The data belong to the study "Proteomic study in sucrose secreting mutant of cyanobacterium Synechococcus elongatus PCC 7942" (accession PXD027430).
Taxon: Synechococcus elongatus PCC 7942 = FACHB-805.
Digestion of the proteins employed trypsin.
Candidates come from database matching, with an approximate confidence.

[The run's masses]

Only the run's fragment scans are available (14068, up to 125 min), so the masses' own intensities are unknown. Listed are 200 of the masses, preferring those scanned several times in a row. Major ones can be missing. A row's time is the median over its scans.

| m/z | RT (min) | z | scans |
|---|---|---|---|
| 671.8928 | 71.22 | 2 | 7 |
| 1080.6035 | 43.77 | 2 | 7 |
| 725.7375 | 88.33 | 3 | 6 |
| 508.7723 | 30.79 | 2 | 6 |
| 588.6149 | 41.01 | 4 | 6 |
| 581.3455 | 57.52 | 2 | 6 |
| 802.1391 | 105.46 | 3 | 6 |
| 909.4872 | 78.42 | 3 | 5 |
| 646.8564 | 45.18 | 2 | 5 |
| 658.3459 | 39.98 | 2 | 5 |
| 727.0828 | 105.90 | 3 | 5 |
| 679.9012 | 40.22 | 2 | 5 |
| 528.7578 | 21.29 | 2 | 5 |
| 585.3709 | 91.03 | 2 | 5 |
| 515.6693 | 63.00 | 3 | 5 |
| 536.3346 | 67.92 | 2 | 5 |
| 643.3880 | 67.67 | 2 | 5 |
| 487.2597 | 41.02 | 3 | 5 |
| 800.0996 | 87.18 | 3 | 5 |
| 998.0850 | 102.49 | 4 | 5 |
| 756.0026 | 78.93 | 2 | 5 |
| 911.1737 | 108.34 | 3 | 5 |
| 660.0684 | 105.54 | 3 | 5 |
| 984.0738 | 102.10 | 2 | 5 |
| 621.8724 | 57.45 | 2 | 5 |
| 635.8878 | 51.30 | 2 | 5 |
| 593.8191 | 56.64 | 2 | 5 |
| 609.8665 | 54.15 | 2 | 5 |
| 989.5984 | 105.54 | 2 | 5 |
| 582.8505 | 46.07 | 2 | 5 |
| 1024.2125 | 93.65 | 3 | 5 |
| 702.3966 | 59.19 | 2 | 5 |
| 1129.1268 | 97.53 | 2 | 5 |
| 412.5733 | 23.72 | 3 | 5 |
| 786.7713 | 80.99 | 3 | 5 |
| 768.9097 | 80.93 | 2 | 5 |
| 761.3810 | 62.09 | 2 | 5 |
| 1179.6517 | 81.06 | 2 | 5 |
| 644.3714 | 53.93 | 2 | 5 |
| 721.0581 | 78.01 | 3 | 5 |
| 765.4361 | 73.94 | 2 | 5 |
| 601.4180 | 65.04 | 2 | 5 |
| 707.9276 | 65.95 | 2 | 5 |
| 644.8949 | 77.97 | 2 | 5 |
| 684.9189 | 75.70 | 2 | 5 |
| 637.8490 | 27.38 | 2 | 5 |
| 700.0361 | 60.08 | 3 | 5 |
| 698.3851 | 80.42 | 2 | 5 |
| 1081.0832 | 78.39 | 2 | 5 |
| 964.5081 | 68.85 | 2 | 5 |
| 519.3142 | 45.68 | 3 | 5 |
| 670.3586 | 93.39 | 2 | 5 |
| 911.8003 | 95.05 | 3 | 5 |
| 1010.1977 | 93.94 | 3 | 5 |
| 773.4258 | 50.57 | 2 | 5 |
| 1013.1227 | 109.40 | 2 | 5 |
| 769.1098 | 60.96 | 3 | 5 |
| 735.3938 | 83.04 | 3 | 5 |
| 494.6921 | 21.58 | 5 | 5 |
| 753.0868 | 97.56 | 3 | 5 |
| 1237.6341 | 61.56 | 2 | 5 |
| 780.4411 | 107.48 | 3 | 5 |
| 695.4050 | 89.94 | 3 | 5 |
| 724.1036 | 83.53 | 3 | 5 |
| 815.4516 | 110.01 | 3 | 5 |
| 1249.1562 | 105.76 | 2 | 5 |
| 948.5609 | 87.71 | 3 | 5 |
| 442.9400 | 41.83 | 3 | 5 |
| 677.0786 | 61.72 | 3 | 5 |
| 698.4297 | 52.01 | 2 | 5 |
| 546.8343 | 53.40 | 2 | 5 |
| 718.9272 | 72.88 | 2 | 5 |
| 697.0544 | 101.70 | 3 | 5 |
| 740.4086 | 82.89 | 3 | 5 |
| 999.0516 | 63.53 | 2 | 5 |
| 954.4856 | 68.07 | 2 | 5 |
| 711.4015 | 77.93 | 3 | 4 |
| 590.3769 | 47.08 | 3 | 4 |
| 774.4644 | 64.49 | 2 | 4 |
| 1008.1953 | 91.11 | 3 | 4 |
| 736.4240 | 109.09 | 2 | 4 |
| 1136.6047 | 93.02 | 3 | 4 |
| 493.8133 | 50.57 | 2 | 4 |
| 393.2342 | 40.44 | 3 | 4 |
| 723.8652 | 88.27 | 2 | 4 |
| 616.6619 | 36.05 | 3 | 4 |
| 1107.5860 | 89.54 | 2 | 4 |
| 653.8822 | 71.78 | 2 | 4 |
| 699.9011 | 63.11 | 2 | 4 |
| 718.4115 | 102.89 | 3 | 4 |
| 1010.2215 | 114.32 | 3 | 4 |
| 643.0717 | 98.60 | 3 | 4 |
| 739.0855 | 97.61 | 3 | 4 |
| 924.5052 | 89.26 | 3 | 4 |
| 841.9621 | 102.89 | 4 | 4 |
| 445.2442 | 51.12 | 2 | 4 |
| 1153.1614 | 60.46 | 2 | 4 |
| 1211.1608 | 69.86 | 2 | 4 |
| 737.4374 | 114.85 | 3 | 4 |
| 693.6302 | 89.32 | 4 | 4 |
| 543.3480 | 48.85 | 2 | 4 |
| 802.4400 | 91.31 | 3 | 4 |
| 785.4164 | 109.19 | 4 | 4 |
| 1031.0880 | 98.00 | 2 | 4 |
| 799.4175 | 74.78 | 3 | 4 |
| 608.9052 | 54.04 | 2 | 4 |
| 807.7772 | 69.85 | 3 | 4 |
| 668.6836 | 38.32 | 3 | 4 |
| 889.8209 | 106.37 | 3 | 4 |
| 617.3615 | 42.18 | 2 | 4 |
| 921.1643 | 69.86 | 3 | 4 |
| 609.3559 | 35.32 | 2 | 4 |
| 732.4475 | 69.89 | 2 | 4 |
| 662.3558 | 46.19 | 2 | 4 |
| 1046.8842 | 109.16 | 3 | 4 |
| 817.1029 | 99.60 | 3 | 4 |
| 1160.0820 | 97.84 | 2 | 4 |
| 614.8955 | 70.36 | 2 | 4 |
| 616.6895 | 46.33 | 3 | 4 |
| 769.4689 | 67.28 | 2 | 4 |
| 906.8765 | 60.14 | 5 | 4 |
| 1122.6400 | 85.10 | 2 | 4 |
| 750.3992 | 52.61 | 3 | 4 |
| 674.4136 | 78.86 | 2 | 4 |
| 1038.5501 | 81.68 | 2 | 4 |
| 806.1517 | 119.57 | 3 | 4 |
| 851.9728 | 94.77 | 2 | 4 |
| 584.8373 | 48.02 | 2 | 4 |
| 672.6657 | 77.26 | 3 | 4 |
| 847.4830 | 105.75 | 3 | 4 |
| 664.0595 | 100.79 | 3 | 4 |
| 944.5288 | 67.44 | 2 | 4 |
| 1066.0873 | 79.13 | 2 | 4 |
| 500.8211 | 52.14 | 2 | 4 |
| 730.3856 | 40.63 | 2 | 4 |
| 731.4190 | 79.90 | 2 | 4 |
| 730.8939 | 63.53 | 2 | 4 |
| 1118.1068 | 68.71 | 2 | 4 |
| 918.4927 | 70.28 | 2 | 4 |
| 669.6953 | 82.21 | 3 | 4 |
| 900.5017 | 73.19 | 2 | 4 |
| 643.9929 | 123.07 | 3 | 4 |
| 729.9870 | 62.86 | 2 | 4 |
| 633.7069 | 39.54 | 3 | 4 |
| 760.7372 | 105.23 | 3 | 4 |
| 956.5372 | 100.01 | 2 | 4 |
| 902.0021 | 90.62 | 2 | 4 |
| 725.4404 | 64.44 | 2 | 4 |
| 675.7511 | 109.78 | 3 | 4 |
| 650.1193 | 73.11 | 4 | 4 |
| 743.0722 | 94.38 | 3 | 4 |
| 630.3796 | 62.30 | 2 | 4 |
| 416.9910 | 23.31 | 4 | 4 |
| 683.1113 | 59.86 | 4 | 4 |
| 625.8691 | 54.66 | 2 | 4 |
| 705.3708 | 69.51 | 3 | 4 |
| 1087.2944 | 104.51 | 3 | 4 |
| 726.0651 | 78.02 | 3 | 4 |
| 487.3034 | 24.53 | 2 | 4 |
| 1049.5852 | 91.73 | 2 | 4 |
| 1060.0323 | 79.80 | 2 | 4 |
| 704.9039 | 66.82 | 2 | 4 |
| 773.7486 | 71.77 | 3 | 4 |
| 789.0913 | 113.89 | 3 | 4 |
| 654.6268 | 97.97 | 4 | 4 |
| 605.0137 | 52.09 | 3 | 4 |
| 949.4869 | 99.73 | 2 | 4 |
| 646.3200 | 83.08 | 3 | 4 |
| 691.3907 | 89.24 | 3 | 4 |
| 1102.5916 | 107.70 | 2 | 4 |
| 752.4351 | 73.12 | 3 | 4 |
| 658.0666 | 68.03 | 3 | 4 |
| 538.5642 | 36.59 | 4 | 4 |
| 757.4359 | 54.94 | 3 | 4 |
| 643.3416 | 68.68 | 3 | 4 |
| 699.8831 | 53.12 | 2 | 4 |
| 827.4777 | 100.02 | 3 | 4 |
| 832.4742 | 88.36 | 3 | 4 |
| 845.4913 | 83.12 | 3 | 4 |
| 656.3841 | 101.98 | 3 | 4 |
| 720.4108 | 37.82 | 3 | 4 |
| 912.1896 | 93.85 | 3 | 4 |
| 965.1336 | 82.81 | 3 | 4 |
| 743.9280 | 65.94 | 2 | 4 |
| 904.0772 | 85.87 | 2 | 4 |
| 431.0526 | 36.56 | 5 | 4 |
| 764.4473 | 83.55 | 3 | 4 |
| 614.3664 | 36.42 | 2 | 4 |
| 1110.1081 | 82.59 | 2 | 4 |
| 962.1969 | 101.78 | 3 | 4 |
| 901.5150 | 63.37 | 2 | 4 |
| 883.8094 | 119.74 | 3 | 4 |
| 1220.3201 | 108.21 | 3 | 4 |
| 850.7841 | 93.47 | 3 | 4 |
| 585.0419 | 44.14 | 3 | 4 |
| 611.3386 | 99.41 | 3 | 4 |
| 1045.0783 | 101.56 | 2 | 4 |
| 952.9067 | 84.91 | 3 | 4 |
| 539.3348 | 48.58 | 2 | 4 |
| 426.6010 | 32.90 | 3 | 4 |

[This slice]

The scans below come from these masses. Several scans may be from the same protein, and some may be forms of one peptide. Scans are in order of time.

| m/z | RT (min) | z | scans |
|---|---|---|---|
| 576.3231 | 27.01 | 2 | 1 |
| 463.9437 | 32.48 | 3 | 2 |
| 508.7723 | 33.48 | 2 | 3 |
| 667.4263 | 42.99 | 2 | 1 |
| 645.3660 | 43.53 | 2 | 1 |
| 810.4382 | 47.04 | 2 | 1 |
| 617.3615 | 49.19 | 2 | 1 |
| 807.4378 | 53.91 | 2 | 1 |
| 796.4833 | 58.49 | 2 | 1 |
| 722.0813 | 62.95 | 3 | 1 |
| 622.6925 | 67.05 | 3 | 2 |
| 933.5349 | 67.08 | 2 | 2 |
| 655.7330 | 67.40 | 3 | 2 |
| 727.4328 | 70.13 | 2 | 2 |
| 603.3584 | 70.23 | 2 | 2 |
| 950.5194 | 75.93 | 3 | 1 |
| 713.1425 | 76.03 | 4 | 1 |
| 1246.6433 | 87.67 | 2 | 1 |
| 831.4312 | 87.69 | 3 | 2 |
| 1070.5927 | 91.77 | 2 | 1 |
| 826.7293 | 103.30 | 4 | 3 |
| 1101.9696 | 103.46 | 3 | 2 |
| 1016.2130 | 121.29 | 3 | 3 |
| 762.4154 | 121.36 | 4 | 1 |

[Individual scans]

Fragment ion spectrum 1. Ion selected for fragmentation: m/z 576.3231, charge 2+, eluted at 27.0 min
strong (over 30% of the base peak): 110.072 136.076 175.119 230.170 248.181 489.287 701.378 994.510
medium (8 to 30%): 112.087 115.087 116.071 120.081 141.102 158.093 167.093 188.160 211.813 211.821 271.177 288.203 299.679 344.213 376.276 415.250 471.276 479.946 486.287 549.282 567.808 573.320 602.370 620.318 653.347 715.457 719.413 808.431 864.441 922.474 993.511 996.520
Candidate: (+229.16)-NAASQYLR (prob. 99%)
Protein: Arginine biosynthesis bifunctional protein ArgJ (argJ, Q5MZY1)
Matched peaks: 175.119 -> y1; 288.203 -> y2; 808.431 -> y7; 344.213 -> b1; 415.250 -> b2; 486.287 -> b3; 573.320 -> b4; 701.378 -> b5; 864.441 -> b6; 158.093 -> y1-NH3; 271.177 -> y2-NH3; 567.808 -> p-NH3^2; 112.087 -> R-NH3 immonium; 136.076 -> Y immonium; 230.170 -> whole tag

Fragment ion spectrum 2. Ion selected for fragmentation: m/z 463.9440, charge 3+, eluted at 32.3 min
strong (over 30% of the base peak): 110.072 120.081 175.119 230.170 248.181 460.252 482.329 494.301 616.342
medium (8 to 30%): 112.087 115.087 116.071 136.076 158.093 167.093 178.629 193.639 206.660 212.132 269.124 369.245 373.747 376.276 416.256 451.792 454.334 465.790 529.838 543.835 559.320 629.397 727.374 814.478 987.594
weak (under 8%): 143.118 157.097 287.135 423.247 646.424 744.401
Candidate: (+229.16)-RIFQGVGVER (prob. 99%)
Protein: Large ribosomal subunit protein bL19 (rplS, Q31K48)
Matched peaks: 175.119 -> y1; 460.252 -> y4; 559.320 -> y5; 616.342 -> y6; 744.401 -> y7; 193.639 -> b1^2; 646.424 -> b3; 416.256 -> b5^2; 465.790 -> b6^2; 987.594 -> b7; 494.301 -> b7^2; 543.835 -> b8^2; 158.093 -> y1-NH3; 287.135 -> y2-NH3; 727.374 -> y7-NH3; 482.329 -> b2-NH3; 629.397 -> b3-NH3; 814.478 -> b5-NH3; 157.097 -> internal GV; 112.087 -> R-NH3 immonium; 120.081 -> F immonium; 230.170 -> whole tag

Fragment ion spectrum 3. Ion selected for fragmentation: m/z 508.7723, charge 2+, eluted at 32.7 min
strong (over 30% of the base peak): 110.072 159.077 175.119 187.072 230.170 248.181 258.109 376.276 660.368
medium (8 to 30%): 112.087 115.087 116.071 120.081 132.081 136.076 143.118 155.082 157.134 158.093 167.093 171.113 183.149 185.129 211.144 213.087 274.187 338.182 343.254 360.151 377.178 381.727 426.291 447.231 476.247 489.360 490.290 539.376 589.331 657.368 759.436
Candidate: none found

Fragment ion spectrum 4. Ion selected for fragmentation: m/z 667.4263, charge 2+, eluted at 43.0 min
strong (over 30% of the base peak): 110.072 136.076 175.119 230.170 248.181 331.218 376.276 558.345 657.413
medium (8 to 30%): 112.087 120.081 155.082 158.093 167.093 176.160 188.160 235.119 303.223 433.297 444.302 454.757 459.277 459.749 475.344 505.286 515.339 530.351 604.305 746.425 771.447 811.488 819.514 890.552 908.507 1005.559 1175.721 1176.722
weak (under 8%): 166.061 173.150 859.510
Candidate: (+229.16)-TIAGSSLVK(+229.16) (prob. 99%)
Protein: Arginine biosynthesis bifunctional protein ArgJ (argJ, Q5MZY1)
Matched peaks: 376.276 -> y1; 475.344 -> y2; 819.514 -> y6; 890.552 -> y7; 331.218 -> b1; 444.302 -> b2; 515.339 -> b3; 746.425 -> b6; 859.510 -> b7; 303.223 -> a1; 230.170 -> whole tag
Likely also present: (+229.16)-TQVVPGIAPHGGQLIQR (3+), giving 175.119 -> y1; 459.277 -> b2; 558.345 -> b3; 657.413 -> b4; 771.447 -> y7; 811.488 -> b6; 908.507 -> y8; 1005.559 -> y9

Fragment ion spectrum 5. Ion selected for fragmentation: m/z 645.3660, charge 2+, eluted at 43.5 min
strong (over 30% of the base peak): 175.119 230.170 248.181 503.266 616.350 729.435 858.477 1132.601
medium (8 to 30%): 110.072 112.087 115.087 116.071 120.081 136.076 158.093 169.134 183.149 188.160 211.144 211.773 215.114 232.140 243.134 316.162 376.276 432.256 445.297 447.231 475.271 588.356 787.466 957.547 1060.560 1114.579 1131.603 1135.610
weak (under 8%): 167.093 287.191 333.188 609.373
Candidate: (+229.16)-GSEILEVTGR (prob. 99%)
Protein: 3-isopropylmalate dehydratase small subunit (Synpcc7942_2548, Q31K41)
Matched peaks: 175.119 -> y1; 232.140 -> y2; 333.188 -> y3; 432.256 -> y4; 787.466 -> y7; 287.191 -> b1; 503.266 -> b3; 616.350 -> b4; 729.435 -> b5; 858.477 -> b6; 957.547 -> b7; 158.093 -> y1-NH3; 215.114 -> y2-NH3; 316.162 -> y3-NH3; 475.271 -> a3; 588.356 -> a4; 243.134 -> internal EI; 112.087 -> R-NH3 immonium; 230.170 -> whole tag

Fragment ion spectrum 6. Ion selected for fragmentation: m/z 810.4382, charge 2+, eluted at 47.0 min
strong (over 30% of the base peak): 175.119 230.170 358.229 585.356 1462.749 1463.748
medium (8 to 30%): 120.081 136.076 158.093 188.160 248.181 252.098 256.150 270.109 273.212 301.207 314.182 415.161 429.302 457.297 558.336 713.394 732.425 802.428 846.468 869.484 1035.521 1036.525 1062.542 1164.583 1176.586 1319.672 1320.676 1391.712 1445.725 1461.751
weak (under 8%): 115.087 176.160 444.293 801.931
Candidate: (+229.16)-AGVQFNSENLGVR (prob. 99%)
Protein: Arginine biosynthesis bifunctional protein ArgJ (argJ, Q5MZY1)
Matched peaks: 175.119 -> y1; 444.293 -> y4; 558.336 -> y5; 1035.521 -> y9; 1319.672 -> y12; 301.207 -> b1; 358.229 -> b2; 457.297 -> b3; 585.356 -> b4; 732.425 -> b5; 846.468 -> b6; 1062.542 -> b8; 1176.586 -> b9; 158.093 -> y1-NH3; 314.182 -> y3-NH3; 273.212 -> a1; 429.302 -> a3; 801.931 -> p-NH3^2; 120.081 -> F immonium; 230.170 -> whole tag; 802.428 -> p-NH3^2 iso1; 1036.525 -> y9 iso1; 1320.676 -> y12 iso1

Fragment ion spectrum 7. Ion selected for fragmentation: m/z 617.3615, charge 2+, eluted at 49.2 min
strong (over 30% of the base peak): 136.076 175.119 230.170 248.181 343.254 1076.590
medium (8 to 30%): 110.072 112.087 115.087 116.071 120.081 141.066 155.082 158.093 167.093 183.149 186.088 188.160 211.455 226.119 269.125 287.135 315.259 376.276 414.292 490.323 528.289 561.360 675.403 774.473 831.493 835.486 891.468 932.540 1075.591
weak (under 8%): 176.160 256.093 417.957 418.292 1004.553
Compared with scan 2, this peptide measures about 156.10 Da lighter. Shared peaks include scan 2's y1. Moved by the same mass: that scan's b3 to 490.323 (b2 here), b7 to 831.493 (b6 here).
Candidate: (+229.16)-IFQGVGVER (prob. 99%)
Protein: Large ribosomal subunit protein bL19 (rplS, Q31K48)
Matched peaks: 175.119 -> y1; 891.468 -> y8; 343.254 -> b1; 490.323 -> b2; 675.403 -> b4; 774.473 -> b5; 831.493 -> b6; 158.093 -> y1-NH3; 287.135 -> y2-NH3; 315.259 -> a1; 112.087 -> R-NH3 immonium; 120.081 -> F immonium; 230.170 -> whole tag

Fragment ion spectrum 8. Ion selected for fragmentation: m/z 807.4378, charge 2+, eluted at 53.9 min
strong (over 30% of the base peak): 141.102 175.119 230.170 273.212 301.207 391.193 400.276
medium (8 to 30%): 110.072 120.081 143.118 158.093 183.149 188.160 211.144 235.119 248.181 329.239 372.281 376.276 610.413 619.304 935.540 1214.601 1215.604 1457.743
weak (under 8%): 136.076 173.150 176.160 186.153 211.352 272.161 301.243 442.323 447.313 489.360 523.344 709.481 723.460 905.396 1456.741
Candidate: (+229.16)-AVPLVGNDIDTDR (prob. 99%)
Protein: 3-isopropylmalate dehydratase small subunit (Synpcc7942_2548, Q31K41)
Matched peaks: 175.119 -> y1; 391.193 -> y3; 619.304 -> y5; 905.396 -> y8; 1214.601 -> y11; 301.207 -> b1; 400.276 -> b2; 610.413 -> b4; 709.481 -> b5; 158.093 -> y1-NH3; 273.212 -> a1; 372.281 -> a2; 183.149 -> internal PL-CO; 211.144 -> internal PL; 230.170 -> whole tag; 1215.604 -> y11 iso1

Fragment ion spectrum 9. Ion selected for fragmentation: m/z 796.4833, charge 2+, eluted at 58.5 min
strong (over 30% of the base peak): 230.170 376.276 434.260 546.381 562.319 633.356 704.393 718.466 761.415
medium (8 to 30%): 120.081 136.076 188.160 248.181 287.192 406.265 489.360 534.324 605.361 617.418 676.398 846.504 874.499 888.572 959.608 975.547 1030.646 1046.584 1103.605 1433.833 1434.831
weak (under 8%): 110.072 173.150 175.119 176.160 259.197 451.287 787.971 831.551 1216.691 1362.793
Candidate: (+229.16)-GFQAAGITAGLK(+229.16) (prob. 99%)
Protein: Arginine biosynthesis bifunctional protein ArgJ (argJ, Q5MZY1)
Matched peaks: 376.276 -> y1; 489.360 -> y2; 546.381 -> y3; 617.418 -> y4; 718.466 -> y5; 831.551 -> y6; 888.572 -> y7; 959.608 -> y8; 1030.646 -> y9; 287.192 -> b1; 434.260 -> b2; 562.319 -> b3; 633.356 -> b4; 704.393 -> b5; 761.415 -> b6; 874.499 -> b7; 975.547 -> b8; 1046.584 -> b9; 1103.605 -> b10; 1216.691 -> b11; 259.197 -> a1; 406.265 -> a2; 534.324 -> a3; 605.361 -> a4; 676.398 -> a5; 846.504 -> a7; 787.971 -> p-NH3^2; 120.081 -> F immonium; 230.170 -> whole tag

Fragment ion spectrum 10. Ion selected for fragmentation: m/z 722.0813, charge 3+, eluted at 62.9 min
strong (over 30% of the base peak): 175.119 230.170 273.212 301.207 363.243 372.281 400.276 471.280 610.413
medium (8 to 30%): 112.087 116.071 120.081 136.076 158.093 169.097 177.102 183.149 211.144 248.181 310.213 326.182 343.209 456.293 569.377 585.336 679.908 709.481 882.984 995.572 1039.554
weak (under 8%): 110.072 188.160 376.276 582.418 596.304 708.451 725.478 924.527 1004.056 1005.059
Relative to scan 8, this peptide measures about 550.36 Da heavier. The peaks in common include scan 8's b1, b2, b4, b5 and y1.
Candidate: (+229.16)-AVPLVGNDIDTDRIIPAR (prob. 99%)
Protein: 3-isopropylmalate dehydratase small subunit (Synpcc7942_2548, Q31K41)
Matched peaks: 175.119 -> y1; 343.209 -> y3; 456.293 -> y4; 569.377 -> y5; 725.478 -> y6; 363.243 -> y6^2; 471.280 -> y8^2; 585.336 -> y10^2; 882.984 -> y16^2; 301.207 -> b1; 400.276 -> b2; 610.413 -> b4; 709.481 -> b5; 995.572 -> b8; 158.093 -> y1-NH3; 326.182 -> y3-NH3; 708.451 -> y6-NH3; 924.527 -> y8-NH3; 1039.554 -> y9-NH3; 273.212 -> a1; 372.281 -> a2; 582.418 -> a4; 169.097 -> internal PA; 183.149 -> internal PL-CO; 211.144 -> internal PL; 310.213 -> internal VPL; 596.304 -> internal PLVGND; 112.087 -> R-NH3 immonium; 230.170 -> whole tag

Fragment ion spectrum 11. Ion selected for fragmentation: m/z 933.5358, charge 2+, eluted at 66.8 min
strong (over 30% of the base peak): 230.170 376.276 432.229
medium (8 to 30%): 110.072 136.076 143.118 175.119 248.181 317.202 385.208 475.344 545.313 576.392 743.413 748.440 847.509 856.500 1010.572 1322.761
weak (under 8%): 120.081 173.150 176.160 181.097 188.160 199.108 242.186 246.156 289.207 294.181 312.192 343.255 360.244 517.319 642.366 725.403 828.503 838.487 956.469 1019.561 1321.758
Candidate: (+229.16)-SDLPTIYVGDTVK(+229.16) (prob. 99%)
Protein: Large ribosomal subunit protein bL19 (rplS, Q31K48)
Matched peaks: 376.276 -> y1; 475.344 -> y2; 576.392 -> y3; 748.440 -> y5; 847.509 -> y6; 1010.572 -> y7; 1321.758 -> y10; 317.202 -> b1; 432.229 -> b2; 545.313 -> b3; 642.366 -> b4; 743.413 -> b5; 856.500 -> b6; 1019.561 -> b7; 725.403 -> b5-H2O; 838.487 -> b6-H2O; 289.207 -> a1; 517.319 -> a3; 828.503 -> a6; 181.097 -> internal PT-H2O; 199.108 -> internal PT; 294.181 -> internal LPT-H2O; 312.192 -> internal LPT; 136.076 -> Y immonium; 230.170 -> whole tag; 1322.761 -> y10 iso1

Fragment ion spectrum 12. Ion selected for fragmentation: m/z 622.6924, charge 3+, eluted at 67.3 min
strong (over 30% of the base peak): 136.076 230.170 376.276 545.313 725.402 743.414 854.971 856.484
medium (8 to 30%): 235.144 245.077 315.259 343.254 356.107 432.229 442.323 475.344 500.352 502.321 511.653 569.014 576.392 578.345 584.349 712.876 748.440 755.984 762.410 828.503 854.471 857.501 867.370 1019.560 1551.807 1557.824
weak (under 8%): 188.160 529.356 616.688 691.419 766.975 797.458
The same neutral mass as scan 11, in a different charge state. The peaks in common include that scan's b2, b3, b5, b7, y1, y2, y3 and y5.
Candidate: (+229.16)-SDLPTIYVGDTVK(+229.16) (prob. 99%)
Protein: Large ribosomal subunit protein bL19 (rplS, Q31K48)
Matched peaks: 376.276 -> y1; 475.344 -> y2; 576.392 -> y3; 691.419 -> y4; 748.440 -> y5; 432.229 -> b2; 545.313 -> b3; 743.414 -> b5; 1019.560 -> b7; 725.402 -> b5-H2O; 616.688 -> p-H2O^3; 136.076 -> Y immonium; 230.170 -> whole tag

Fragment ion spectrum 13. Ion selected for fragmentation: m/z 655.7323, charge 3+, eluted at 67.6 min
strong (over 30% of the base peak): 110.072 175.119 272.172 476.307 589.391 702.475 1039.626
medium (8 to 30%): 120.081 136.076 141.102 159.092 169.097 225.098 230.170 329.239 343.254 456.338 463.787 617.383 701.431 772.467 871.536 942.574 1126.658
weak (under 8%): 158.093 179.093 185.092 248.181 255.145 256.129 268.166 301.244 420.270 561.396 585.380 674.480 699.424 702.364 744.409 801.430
Candidate: (+229.16)-VFLLHSPAVASVQVLR (prob. 99%)
Protein: Large ribosomal subunit protein bL19 (rplS, Q31K48)
Matched peaks: 175.119 -> y1; 701.431 -> y6; 772.467 -> y7; 871.536 -> y8; 942.574 -> y9; 1039.626 -> y10; 1126.658 -> y11; 329.239 -> b1; 476.307 -> b2; 589.391 -> b3; 702.475 -> b4; 420.270 -> b5^2; 463.787 -> b6^2; 158.093 -> y1-NH3; 301.244 -> a1; 561.396 -> a3; 674.480 -> a4; 141.102 -> internal PA-CO; 169.097 -> internal PA; 185.092 -> internal SP; 225.098 -> internal HS; 256.129 -> internal SPA; 268.166 -> internal PAV; 110.072 -> H immonium; 120.081 -> F immonium; 230.170 -> whole tag

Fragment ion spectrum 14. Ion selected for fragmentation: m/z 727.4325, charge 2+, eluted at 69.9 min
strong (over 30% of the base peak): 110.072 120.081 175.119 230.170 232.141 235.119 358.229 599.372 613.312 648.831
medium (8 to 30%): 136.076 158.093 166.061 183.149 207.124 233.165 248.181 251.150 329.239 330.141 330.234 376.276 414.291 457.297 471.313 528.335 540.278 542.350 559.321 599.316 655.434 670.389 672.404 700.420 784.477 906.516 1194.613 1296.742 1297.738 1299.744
Candidate: (+229.16)-QIALELPLGDR (prob. 99%)
Protein: Arginine biosynthesis bifunctional protein ArgJ (argJ, Q5MZY1)
Matched peaks: 175.119 -> y1; 670.389 -> y6; 358.229 -> b1; 471.313 -> b2; 542.350 -> b3; 655.434 -> b4; 784.477 -> b5; 158.093 -> y1-NH3; 330.141 -> y3-NH3; 540.278 -> y5-NH3; 330.234 -> a1; 230.170 -> whole tag

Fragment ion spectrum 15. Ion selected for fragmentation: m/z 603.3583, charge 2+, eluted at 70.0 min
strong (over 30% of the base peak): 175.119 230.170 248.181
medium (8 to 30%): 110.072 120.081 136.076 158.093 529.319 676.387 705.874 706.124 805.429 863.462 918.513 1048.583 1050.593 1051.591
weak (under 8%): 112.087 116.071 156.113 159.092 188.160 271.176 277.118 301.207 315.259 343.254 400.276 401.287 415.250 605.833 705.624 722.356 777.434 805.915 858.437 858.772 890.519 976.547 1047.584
Candidate: (+229.16)-LGEFELLR (prob. 99%)
Protein: Arginine biosynthesis bifunctional protein ArgJ (argJ, Q5MZY1)
Matched peaks: 175.119 -> y1; 401.287 -> y3; 863.462 -> y7; 343.254 -> b1; 400.276 -> b2; 529.319 -> b3; 676.387 -> b4; 805.429 -> b5; 918.513 -> b6; 158.093 -> y1-NH3; 271.176 -> y2-NH3; 315.259 -> a1; 777.434 -> a5; 890.519 -> a6; 112.087 -> R-NH3 immonium; 120.081 -> F immonium; 230.170 -> whole tag

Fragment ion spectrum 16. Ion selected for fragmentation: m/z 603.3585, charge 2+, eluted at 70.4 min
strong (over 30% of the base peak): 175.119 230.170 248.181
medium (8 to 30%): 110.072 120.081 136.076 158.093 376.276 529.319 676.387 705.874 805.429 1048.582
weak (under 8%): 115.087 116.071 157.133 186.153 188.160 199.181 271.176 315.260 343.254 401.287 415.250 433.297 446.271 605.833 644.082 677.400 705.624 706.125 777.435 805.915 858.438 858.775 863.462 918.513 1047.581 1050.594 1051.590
The same precursor as scan 15 and at about the same time. Shared peaks include scan 15's b1, b3, b4, b5, b6, y1, y3 and y7.
Candidate: (+229.16)-LGEFELLR (prob. 99%)
Protein: Arginine biosynthesis bifunctional protein ArgJ (argJ, Q5MZY1)
Matched peaks: 175.119 -> y1; 401.287 -> y3; 677.400 -> y5; 863.462 -> y7; 343.254 -> b1; 529.319 -> b3; 676.387 -> b4; 805.429 -> b5; 918.513 -> b6; 158.093 -> y1-NH3; 271.176 -> y2-NH3; 315.260 -> a1; 777.435 -> a5; 120.081 -> F immonium; 230.170 -> whole tag

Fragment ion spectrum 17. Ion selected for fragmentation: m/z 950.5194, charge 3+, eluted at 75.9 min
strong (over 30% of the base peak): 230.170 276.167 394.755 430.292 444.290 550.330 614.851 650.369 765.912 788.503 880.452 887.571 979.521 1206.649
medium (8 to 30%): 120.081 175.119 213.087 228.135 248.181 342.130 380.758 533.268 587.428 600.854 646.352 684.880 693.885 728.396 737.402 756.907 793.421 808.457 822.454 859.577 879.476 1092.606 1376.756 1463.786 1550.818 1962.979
Candidate: (+229.16)-K(+229.16)SNVPDEASSGLNLVSFLQETR (prob. 99%)
Protein: Protein translocase subunit SecE (secE, Q31QK1)
Matched peaks: 175.119 -> y1; 276.167 -> y2; 533.268 -> y4; 646.352 -> y5; 793.421 -> y6; 880.452 -> y7; 979.521 -> y8; 1092.606 -> y9; 1206.649 -> y10; 1376.756 -> y12; 1463.786 -> y13; 1550.818 -> y14; 1962.979 -> y18; 587.428 -> b1; 788.503 -> b3; 394.755 -> b3^2; 887.571 -> b4; 444.290 -> b4^2; 550.330 -> b6^2; 614.851 -> b7^2; 650.369 -> b8^2; 693.885 -> b9^2; 737.402 -> b10^2; 765.912 -> b11^2; 822.454 -> b12^2; 879.476 -> b13^2; 684.880 -> b9-H2O^2; 728.396 -> b10-H2O^2; 756.907 -> b11-H2O^2; 859.577 -> a4; 213.087 -> internal PD; 228.135 -> internal LN; 342.130 -> internal PDE; 120.081 -> F immonium; 230.170 -> whole tag

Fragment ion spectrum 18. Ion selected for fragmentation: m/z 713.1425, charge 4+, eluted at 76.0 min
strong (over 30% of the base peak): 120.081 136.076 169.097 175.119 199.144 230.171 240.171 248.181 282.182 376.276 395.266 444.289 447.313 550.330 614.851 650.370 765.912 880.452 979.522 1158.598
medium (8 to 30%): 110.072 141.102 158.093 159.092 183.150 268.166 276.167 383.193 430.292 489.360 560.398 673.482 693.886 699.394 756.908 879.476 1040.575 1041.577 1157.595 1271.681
Same neutral mass as scan 17, in a different charge state and at about the same time. Shared peaks include that scan's b8^2, b9^2, b11^2, b13^2, y1, y2, y7 and y8.
Candidate: (+229.16)-K(+229.16)SNVPDEASSGLNLVSFLQETR (prob. 99%)
Protein: Protein translocase subunit SecE (secE, Q31QK1)
Matched peaks: 175.119 -> y1; 276.167 -> y2; 880.452 -> y7; 979.522 -> y8; 444.289 -> b4^2; 550.330 -> b6^2; 614.851 -> b7^2; 650.370 -> b8^2; 693.886 -> b9^2; 765.912 -> b11^2; 879.476 -> b13^2; 158.093 -> y1-NH3; 756.908 -> b11-H2O^2; 120.081 -> F immonium; 230.171 -> whole tag

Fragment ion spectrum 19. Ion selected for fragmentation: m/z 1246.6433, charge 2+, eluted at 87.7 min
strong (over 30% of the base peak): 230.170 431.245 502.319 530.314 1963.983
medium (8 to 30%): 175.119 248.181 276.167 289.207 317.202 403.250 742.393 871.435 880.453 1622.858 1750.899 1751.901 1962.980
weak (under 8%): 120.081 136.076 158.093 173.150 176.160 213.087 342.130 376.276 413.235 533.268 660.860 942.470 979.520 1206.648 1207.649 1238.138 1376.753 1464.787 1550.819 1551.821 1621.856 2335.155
Relative to scan 17, the neutral mass is about 357.26 Da lighter. Recurring here: scan 17's y2, y4, y7, y8, y10, y12, y14 and y18. Moved by the same mass: scan 17's b3 to 431.245 (b2 here), b4 to 530.314 (b3 here).
Candidate: (+229.16)-SNVPDEASSGLNLVSFLQETR (prob. 99%)
Protein: Protein translocase subunit SecE (secE, Q31QK1)
Matched peaks: 175.119 -> y1; 276.167 -> y2; 533.268 -> y4; 880.453 -> y7; 979.520 -> y8; 1206.648 -> y10; 1376.753 -> y12; 1550.819 -> y14; 1621.856 -> y15; 1750.899 -> y16; 1962.980 -> y18; 317.202 -> b1; 431.245 -> b2; 530.314 -> b3; 742.393 -> b5; 871.435 -> b6; 942.470 -> b7; 158.093 -> y1-NH3; 413.235 -> b2-H2O; 289.207 -> a1; 403.250 -> a2; 502.319 -> a3; 1238.138 -> p-NH3^2; 213.087 -> internal PD; 342.130 -> internal PDE; 120.081 -> F immonium; 230.170 -> whole tag; 1207.649 -> y10 iso1; 1551.821 -> y14 iso1; 1622.858 -> y15 iso1; 1751.901 -> y16 iso1; 1963.983 -> y18 iso1

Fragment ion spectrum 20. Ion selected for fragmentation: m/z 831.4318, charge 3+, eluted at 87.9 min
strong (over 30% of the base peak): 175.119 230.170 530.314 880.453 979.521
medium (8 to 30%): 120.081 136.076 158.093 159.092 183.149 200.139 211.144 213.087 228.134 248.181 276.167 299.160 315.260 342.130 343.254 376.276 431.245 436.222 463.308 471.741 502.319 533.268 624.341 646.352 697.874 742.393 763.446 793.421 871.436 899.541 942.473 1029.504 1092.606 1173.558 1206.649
The same neutral mass as scan 19, in a different charge state and at about the same time. The peaks in common include scan 19's b6, b7, y1, y2, y4, y7, y8 and y10.
Candidate: (+229.16)-SNVPDEASSGLNLVSFLQETR (prob. 99%)
Protein: Protein translocase subunit SecE (secE, Q31QK1)
Matched peaks: 175.119 -> y1; 276.167 -> y2; 533.268 -> y4; 646.352 -> y5; 793.421 -> y6; 880.453 -> y7; 979.521 -> y8; 1092.606 -> y9; 1206.649 -> y10; 431.245 -> b2; 530.314 -> b3; 742.393 -> b5; 871.436 -> b6; 942.473 -> b7; 1029.504 -> b8; 1173.558 -> b10; 158.093 -> y1-NH3; 502.319 -> a3; 200.139 -> internal LN-CO; 213.087 -> internal PD; 228.134 -> internal LN; 342.130 -> internal PDE; 120.081 -> F immonium; 230.170 -> whole tag

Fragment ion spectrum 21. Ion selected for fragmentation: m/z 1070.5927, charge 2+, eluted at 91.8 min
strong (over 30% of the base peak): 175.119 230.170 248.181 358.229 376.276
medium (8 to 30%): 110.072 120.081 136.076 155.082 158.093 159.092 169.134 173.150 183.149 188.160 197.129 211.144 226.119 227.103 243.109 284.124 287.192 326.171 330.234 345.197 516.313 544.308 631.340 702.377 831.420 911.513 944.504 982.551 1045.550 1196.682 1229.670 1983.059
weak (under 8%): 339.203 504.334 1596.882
Candidate: (+229.16)-GAWSAELTLAPGPLQMLR (prob. 99%)
Protein: 3-isopropylmalate dehydratase small subunit (Synpcc7942_2548, Q31K41)
Matched peaks: 175.119 -> y1; 911.513 -> y8; 982.551 -> y9; 1196.682 -> y11; 1596.882 -> y15; 287.192 -> b1; 358.229 -> b2; 544.308 -> b3; 631.340 -> b4; 702.377 -> b5; 831.420 -> b6; 944.504 -> b7; 1045.550 -> b8; 1229.670 -> b10; 158.093 -> y1-NH3; 330.234 -> a2; 516.313 -> a3; 155.082 -> internal PG; 183.149 -> internal PL-CO; 211.144 -> internal PL; 226.119 -> internal APG; 339.203 -> internal PLQ; 159.092 -> W immonium; 230.170 -> whole tag

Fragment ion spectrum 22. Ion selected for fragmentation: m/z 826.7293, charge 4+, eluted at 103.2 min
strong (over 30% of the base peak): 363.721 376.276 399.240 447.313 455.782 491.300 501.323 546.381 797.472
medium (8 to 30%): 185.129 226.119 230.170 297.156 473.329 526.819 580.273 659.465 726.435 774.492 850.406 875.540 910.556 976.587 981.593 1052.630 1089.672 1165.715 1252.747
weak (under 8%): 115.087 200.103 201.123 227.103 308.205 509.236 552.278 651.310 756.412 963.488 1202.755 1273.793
Candidate: (+229.16)-TGIPQAIAALSPEGGPAAAQAILTTDLVAK(+229.16) (prob. 99%)
Protein: Arginine biosynthesis bifunctional protein ArgJ (argJ, Q5MZY1)
Matched peaks: 376.276 -> y1; 447.313 -> y2; 546.381 -> y3; 659.465 -> y4; 774.492 -> y5; 875.540 -> y6; 976.587 -> y7; 1089.672 -> y8; 1202.755 -> y9; 1273.793 -> y10; 501.323 -> b3; 726.435 -> b5; 797.472 -> b6; 910.556 -> b7; 981.593 -> b8; 1052.630 -> b9; 1165.715 -> b10; 1252.747 -> b11; 473.329 -> a3; 185.129 -> internal AI; 200.103 -> internal QA; 201.123 -> internal LS; 226.119 -> internal PQ; 227.103 -> internal PE; 297.156 -> internal PQA; 509.236 -> internal PEGGPA; 230.170 -> whole tag

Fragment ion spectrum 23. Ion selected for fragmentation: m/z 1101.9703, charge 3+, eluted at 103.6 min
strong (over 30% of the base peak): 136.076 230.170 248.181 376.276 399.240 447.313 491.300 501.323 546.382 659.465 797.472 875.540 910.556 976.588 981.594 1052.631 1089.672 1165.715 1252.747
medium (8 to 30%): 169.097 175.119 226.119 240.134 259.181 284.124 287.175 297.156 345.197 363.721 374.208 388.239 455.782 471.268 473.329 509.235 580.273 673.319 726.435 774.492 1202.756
The same neutral mass as scan 22, in a different charge state and at about the same time. Recurring here: scan 22's y2, y3, y4, y5, y6, y7, y8 and y9.
Candidate: (+229.16)-TGIPQAIAALSPEGGPAAAQAILTTDLVAK(+229.16) (prob. 99%)
Protein: Arginine biosynthesis bifunctional protein ArgJ (argJ, Q5MZY1)
Matched peaks: 376.276 -> y1; 447.313 -> y2; 546.382 -> y3; 659.465 -> y4; 774.492 -> y5; 875.540 -> y6; 976.588 -> y7; 1089.672 -> y8; 1202.756 -> y9; 388.239 -> b2; 501.323 -> b3; 726.435 -> b5; 797.472 -> b6; 910.556 -> b7; 981.594 -> b8; 1052.631 -> b9; 1165.715 -> b10; 1252.747 -> b11; 473.329 -> a3; 169.097 -> internal PA; 226.119 -> internal PQ; 240.134 -> internal PAA; 284.124 -> internal PEG; 297.156 -> internal PQA; 509.235 -> internal PEGGPA; 230.170 -> whole tag

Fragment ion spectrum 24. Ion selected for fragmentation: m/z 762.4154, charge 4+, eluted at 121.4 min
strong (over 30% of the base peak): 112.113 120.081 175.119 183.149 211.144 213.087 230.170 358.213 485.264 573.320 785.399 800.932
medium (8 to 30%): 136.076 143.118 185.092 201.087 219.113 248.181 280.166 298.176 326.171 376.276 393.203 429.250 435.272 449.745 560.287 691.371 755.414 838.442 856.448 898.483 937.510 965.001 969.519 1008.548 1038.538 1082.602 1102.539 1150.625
Candidate: (+229.16)-ASGQPDLALIVSESDAIAAAVFTTSQVR (prob. 90%)
Protein: Arginine biosynthesis bifunctional protein ArgJ (argJ, Q5MZY1)
Matched peaks: 175.119 -> y1; 691.371 -> y6; 838.442 -> y7; 937.510 -> y8; 1008.548 -> y9; 1150.625 -> y11; 573.320 -> b4; 785.399 -> b6; 898.483 -> b7; 969.519 -> b8; 1082.602 -> b9; 326.171 -> internal PDL; 120.081 -> F immonium; 230.170 -> whole tag

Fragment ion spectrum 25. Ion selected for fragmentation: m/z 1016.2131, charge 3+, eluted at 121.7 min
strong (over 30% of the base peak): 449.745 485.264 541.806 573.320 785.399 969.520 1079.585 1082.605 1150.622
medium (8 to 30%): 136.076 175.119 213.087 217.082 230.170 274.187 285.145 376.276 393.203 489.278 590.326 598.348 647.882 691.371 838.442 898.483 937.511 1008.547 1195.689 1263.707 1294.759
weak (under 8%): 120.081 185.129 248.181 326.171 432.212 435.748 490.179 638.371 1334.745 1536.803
Same neutral mass as scan 24, at another charge and at about the same time. Shared peaks include that scan's b8, b9, y1, y6, y7, y8, y9 and y11.
Candidate: (+229.16)-ASGQPDLALIVSESDAIAAAVFTTSQVR (prob. 99%)
Protein: Arginine biosynthesis bifunctional protein ArgJ (argJ, Q5MZY1)
Matched peaks: 175.119 -> y1; 274.187 -> y2; 489.278 -> y4; 590.326 -> y5; 691.371 -> y6; 838.442 -> y7; 937.511 -> y8; 1008.547 -> y9; 1079.585 -> y10; 1150.622 -> y11; 1263.707 -> y12; 1334.745 -> y13; 1536.803 -> y15; 573.320 -> b4; 785.399 -> b6; 898.483 -> b7; 969.520 -> b8; 1082.605 -> b9; 1195.689 -> b10; 1294.759 -> b11; 185.129 -> internal LA; 213.087 -> internal PD; 217.082 -> internal SE; 326.171 -> internal PDL; 120.081 -> F immonium; 230.170 -> whole tag

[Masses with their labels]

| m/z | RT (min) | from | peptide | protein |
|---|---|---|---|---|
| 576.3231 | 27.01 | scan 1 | (+229.16)-NAASQYLR | argJ |
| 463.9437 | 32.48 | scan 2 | (+229.16)-RIFQGVGVER | rplS |
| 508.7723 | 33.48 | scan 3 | unassigned | - |
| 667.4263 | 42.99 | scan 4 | (+229.16)-TIAGSSLVK(+229.16) | argJ |
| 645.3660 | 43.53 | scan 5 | (+229.16)-GSEILEVTGR | 3-isopropylmalate dehydratase small subunit (Q31K41) |
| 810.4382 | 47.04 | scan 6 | (+229.16)-AGVQFNSENLGVR | argJ |
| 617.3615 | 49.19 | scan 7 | (+229.16)-IFQGVGVER | rplS |
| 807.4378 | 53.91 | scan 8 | (+229.16)-AVPLVGNDIDTDR | 3-isopropylmalate dehydratase small subunit (Q31K41) |
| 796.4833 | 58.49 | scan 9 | (+229.16)-GFQAAGITAGLK(+229.16) | argJ |
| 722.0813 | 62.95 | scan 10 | (+229.16)-AVPLVGNDIDTDRIIPAR | 3-isopropylmalate dehydratase small subunit (Q31K41) |
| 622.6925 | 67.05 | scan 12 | (+229.16)-SDLPTIYVGDTVK(+229.16) | rplS |
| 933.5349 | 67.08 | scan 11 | (+229.16)-SDLPTIYVGDTVK(+229.16) | rplS |
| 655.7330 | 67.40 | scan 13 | (+229.16)-VFLLHSPAVASVQVLR | rplS |
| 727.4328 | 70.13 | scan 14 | (+229.16)-QIALELPLGDR | argJ |
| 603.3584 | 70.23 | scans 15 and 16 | (+229.16)-LGEFELLR | argJ |
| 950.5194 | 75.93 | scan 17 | (+229.16)-K(+229.16)SNVPDEASSGLNLVSFLQETR | secE |
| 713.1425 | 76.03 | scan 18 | (+229.16)-K(+229.16)SNVPDEASSGLNLVSFLQETR | secE |
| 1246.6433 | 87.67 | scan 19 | (+229.16)-SNVPDEASSGLNLVSFLQETR | secE |
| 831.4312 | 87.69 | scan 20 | (+229.16)-SNVPDEASSGLNLVSFLQETR | secE |
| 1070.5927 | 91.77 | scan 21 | (+229.16)-GAWSAELTLAPGPLQMLR | 3-isopropylmalate dehydratase small subunit (Q31K41) |
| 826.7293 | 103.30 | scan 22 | (+229.16)-TGIPQAIAALSPEGGPAAAQAILTTDLVAK(+229.16) | argJ |
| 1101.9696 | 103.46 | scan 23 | (+229.16)-TGIPQAIAALSPEGGPAAAQAILTTDLVAK(+229.16) | argJ |
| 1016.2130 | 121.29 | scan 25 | (+229.16)-ASGQPDLALIVSESDAIAAAVFTTSQVR | argJ |
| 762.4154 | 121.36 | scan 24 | (+229.16)-ASGQPDLALIVSESDAIAAAVFTTSQVR | argJ |

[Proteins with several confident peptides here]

- Scans 1, 4, 6, 9, 14, 15, 16, 22, 23, 24 and 25: 8 peptides of Arginine biosynthesis bifunctional protein ArgJ (argJ, Q5MZY1). These scans cover residues 18-57, 133-173, 304-312, 332-352 and 362-369 of its 415 residues.
- Scans 2, 7, 11, 12 and 13: 4 peptides of Large ribosomal subunit protein bL19 (rplS, Q31K48). These scans cover residues 17-29 and 65-90 of its 120 residues.
- Scans 5, 8, 10 and 21: 4 peptides of 3-isopropylmalate dehydratase small subunit (Synpcc7942_2548, Q31K41). These scans cover residues 2-29 and 150-167 of its 202 residues.
- Scans 17, 18, 19 and 20: 2 peptides of Protein translocase subunit SecE (secE, Q31QK1). These scans cover residues 12-33 of its 81 residues.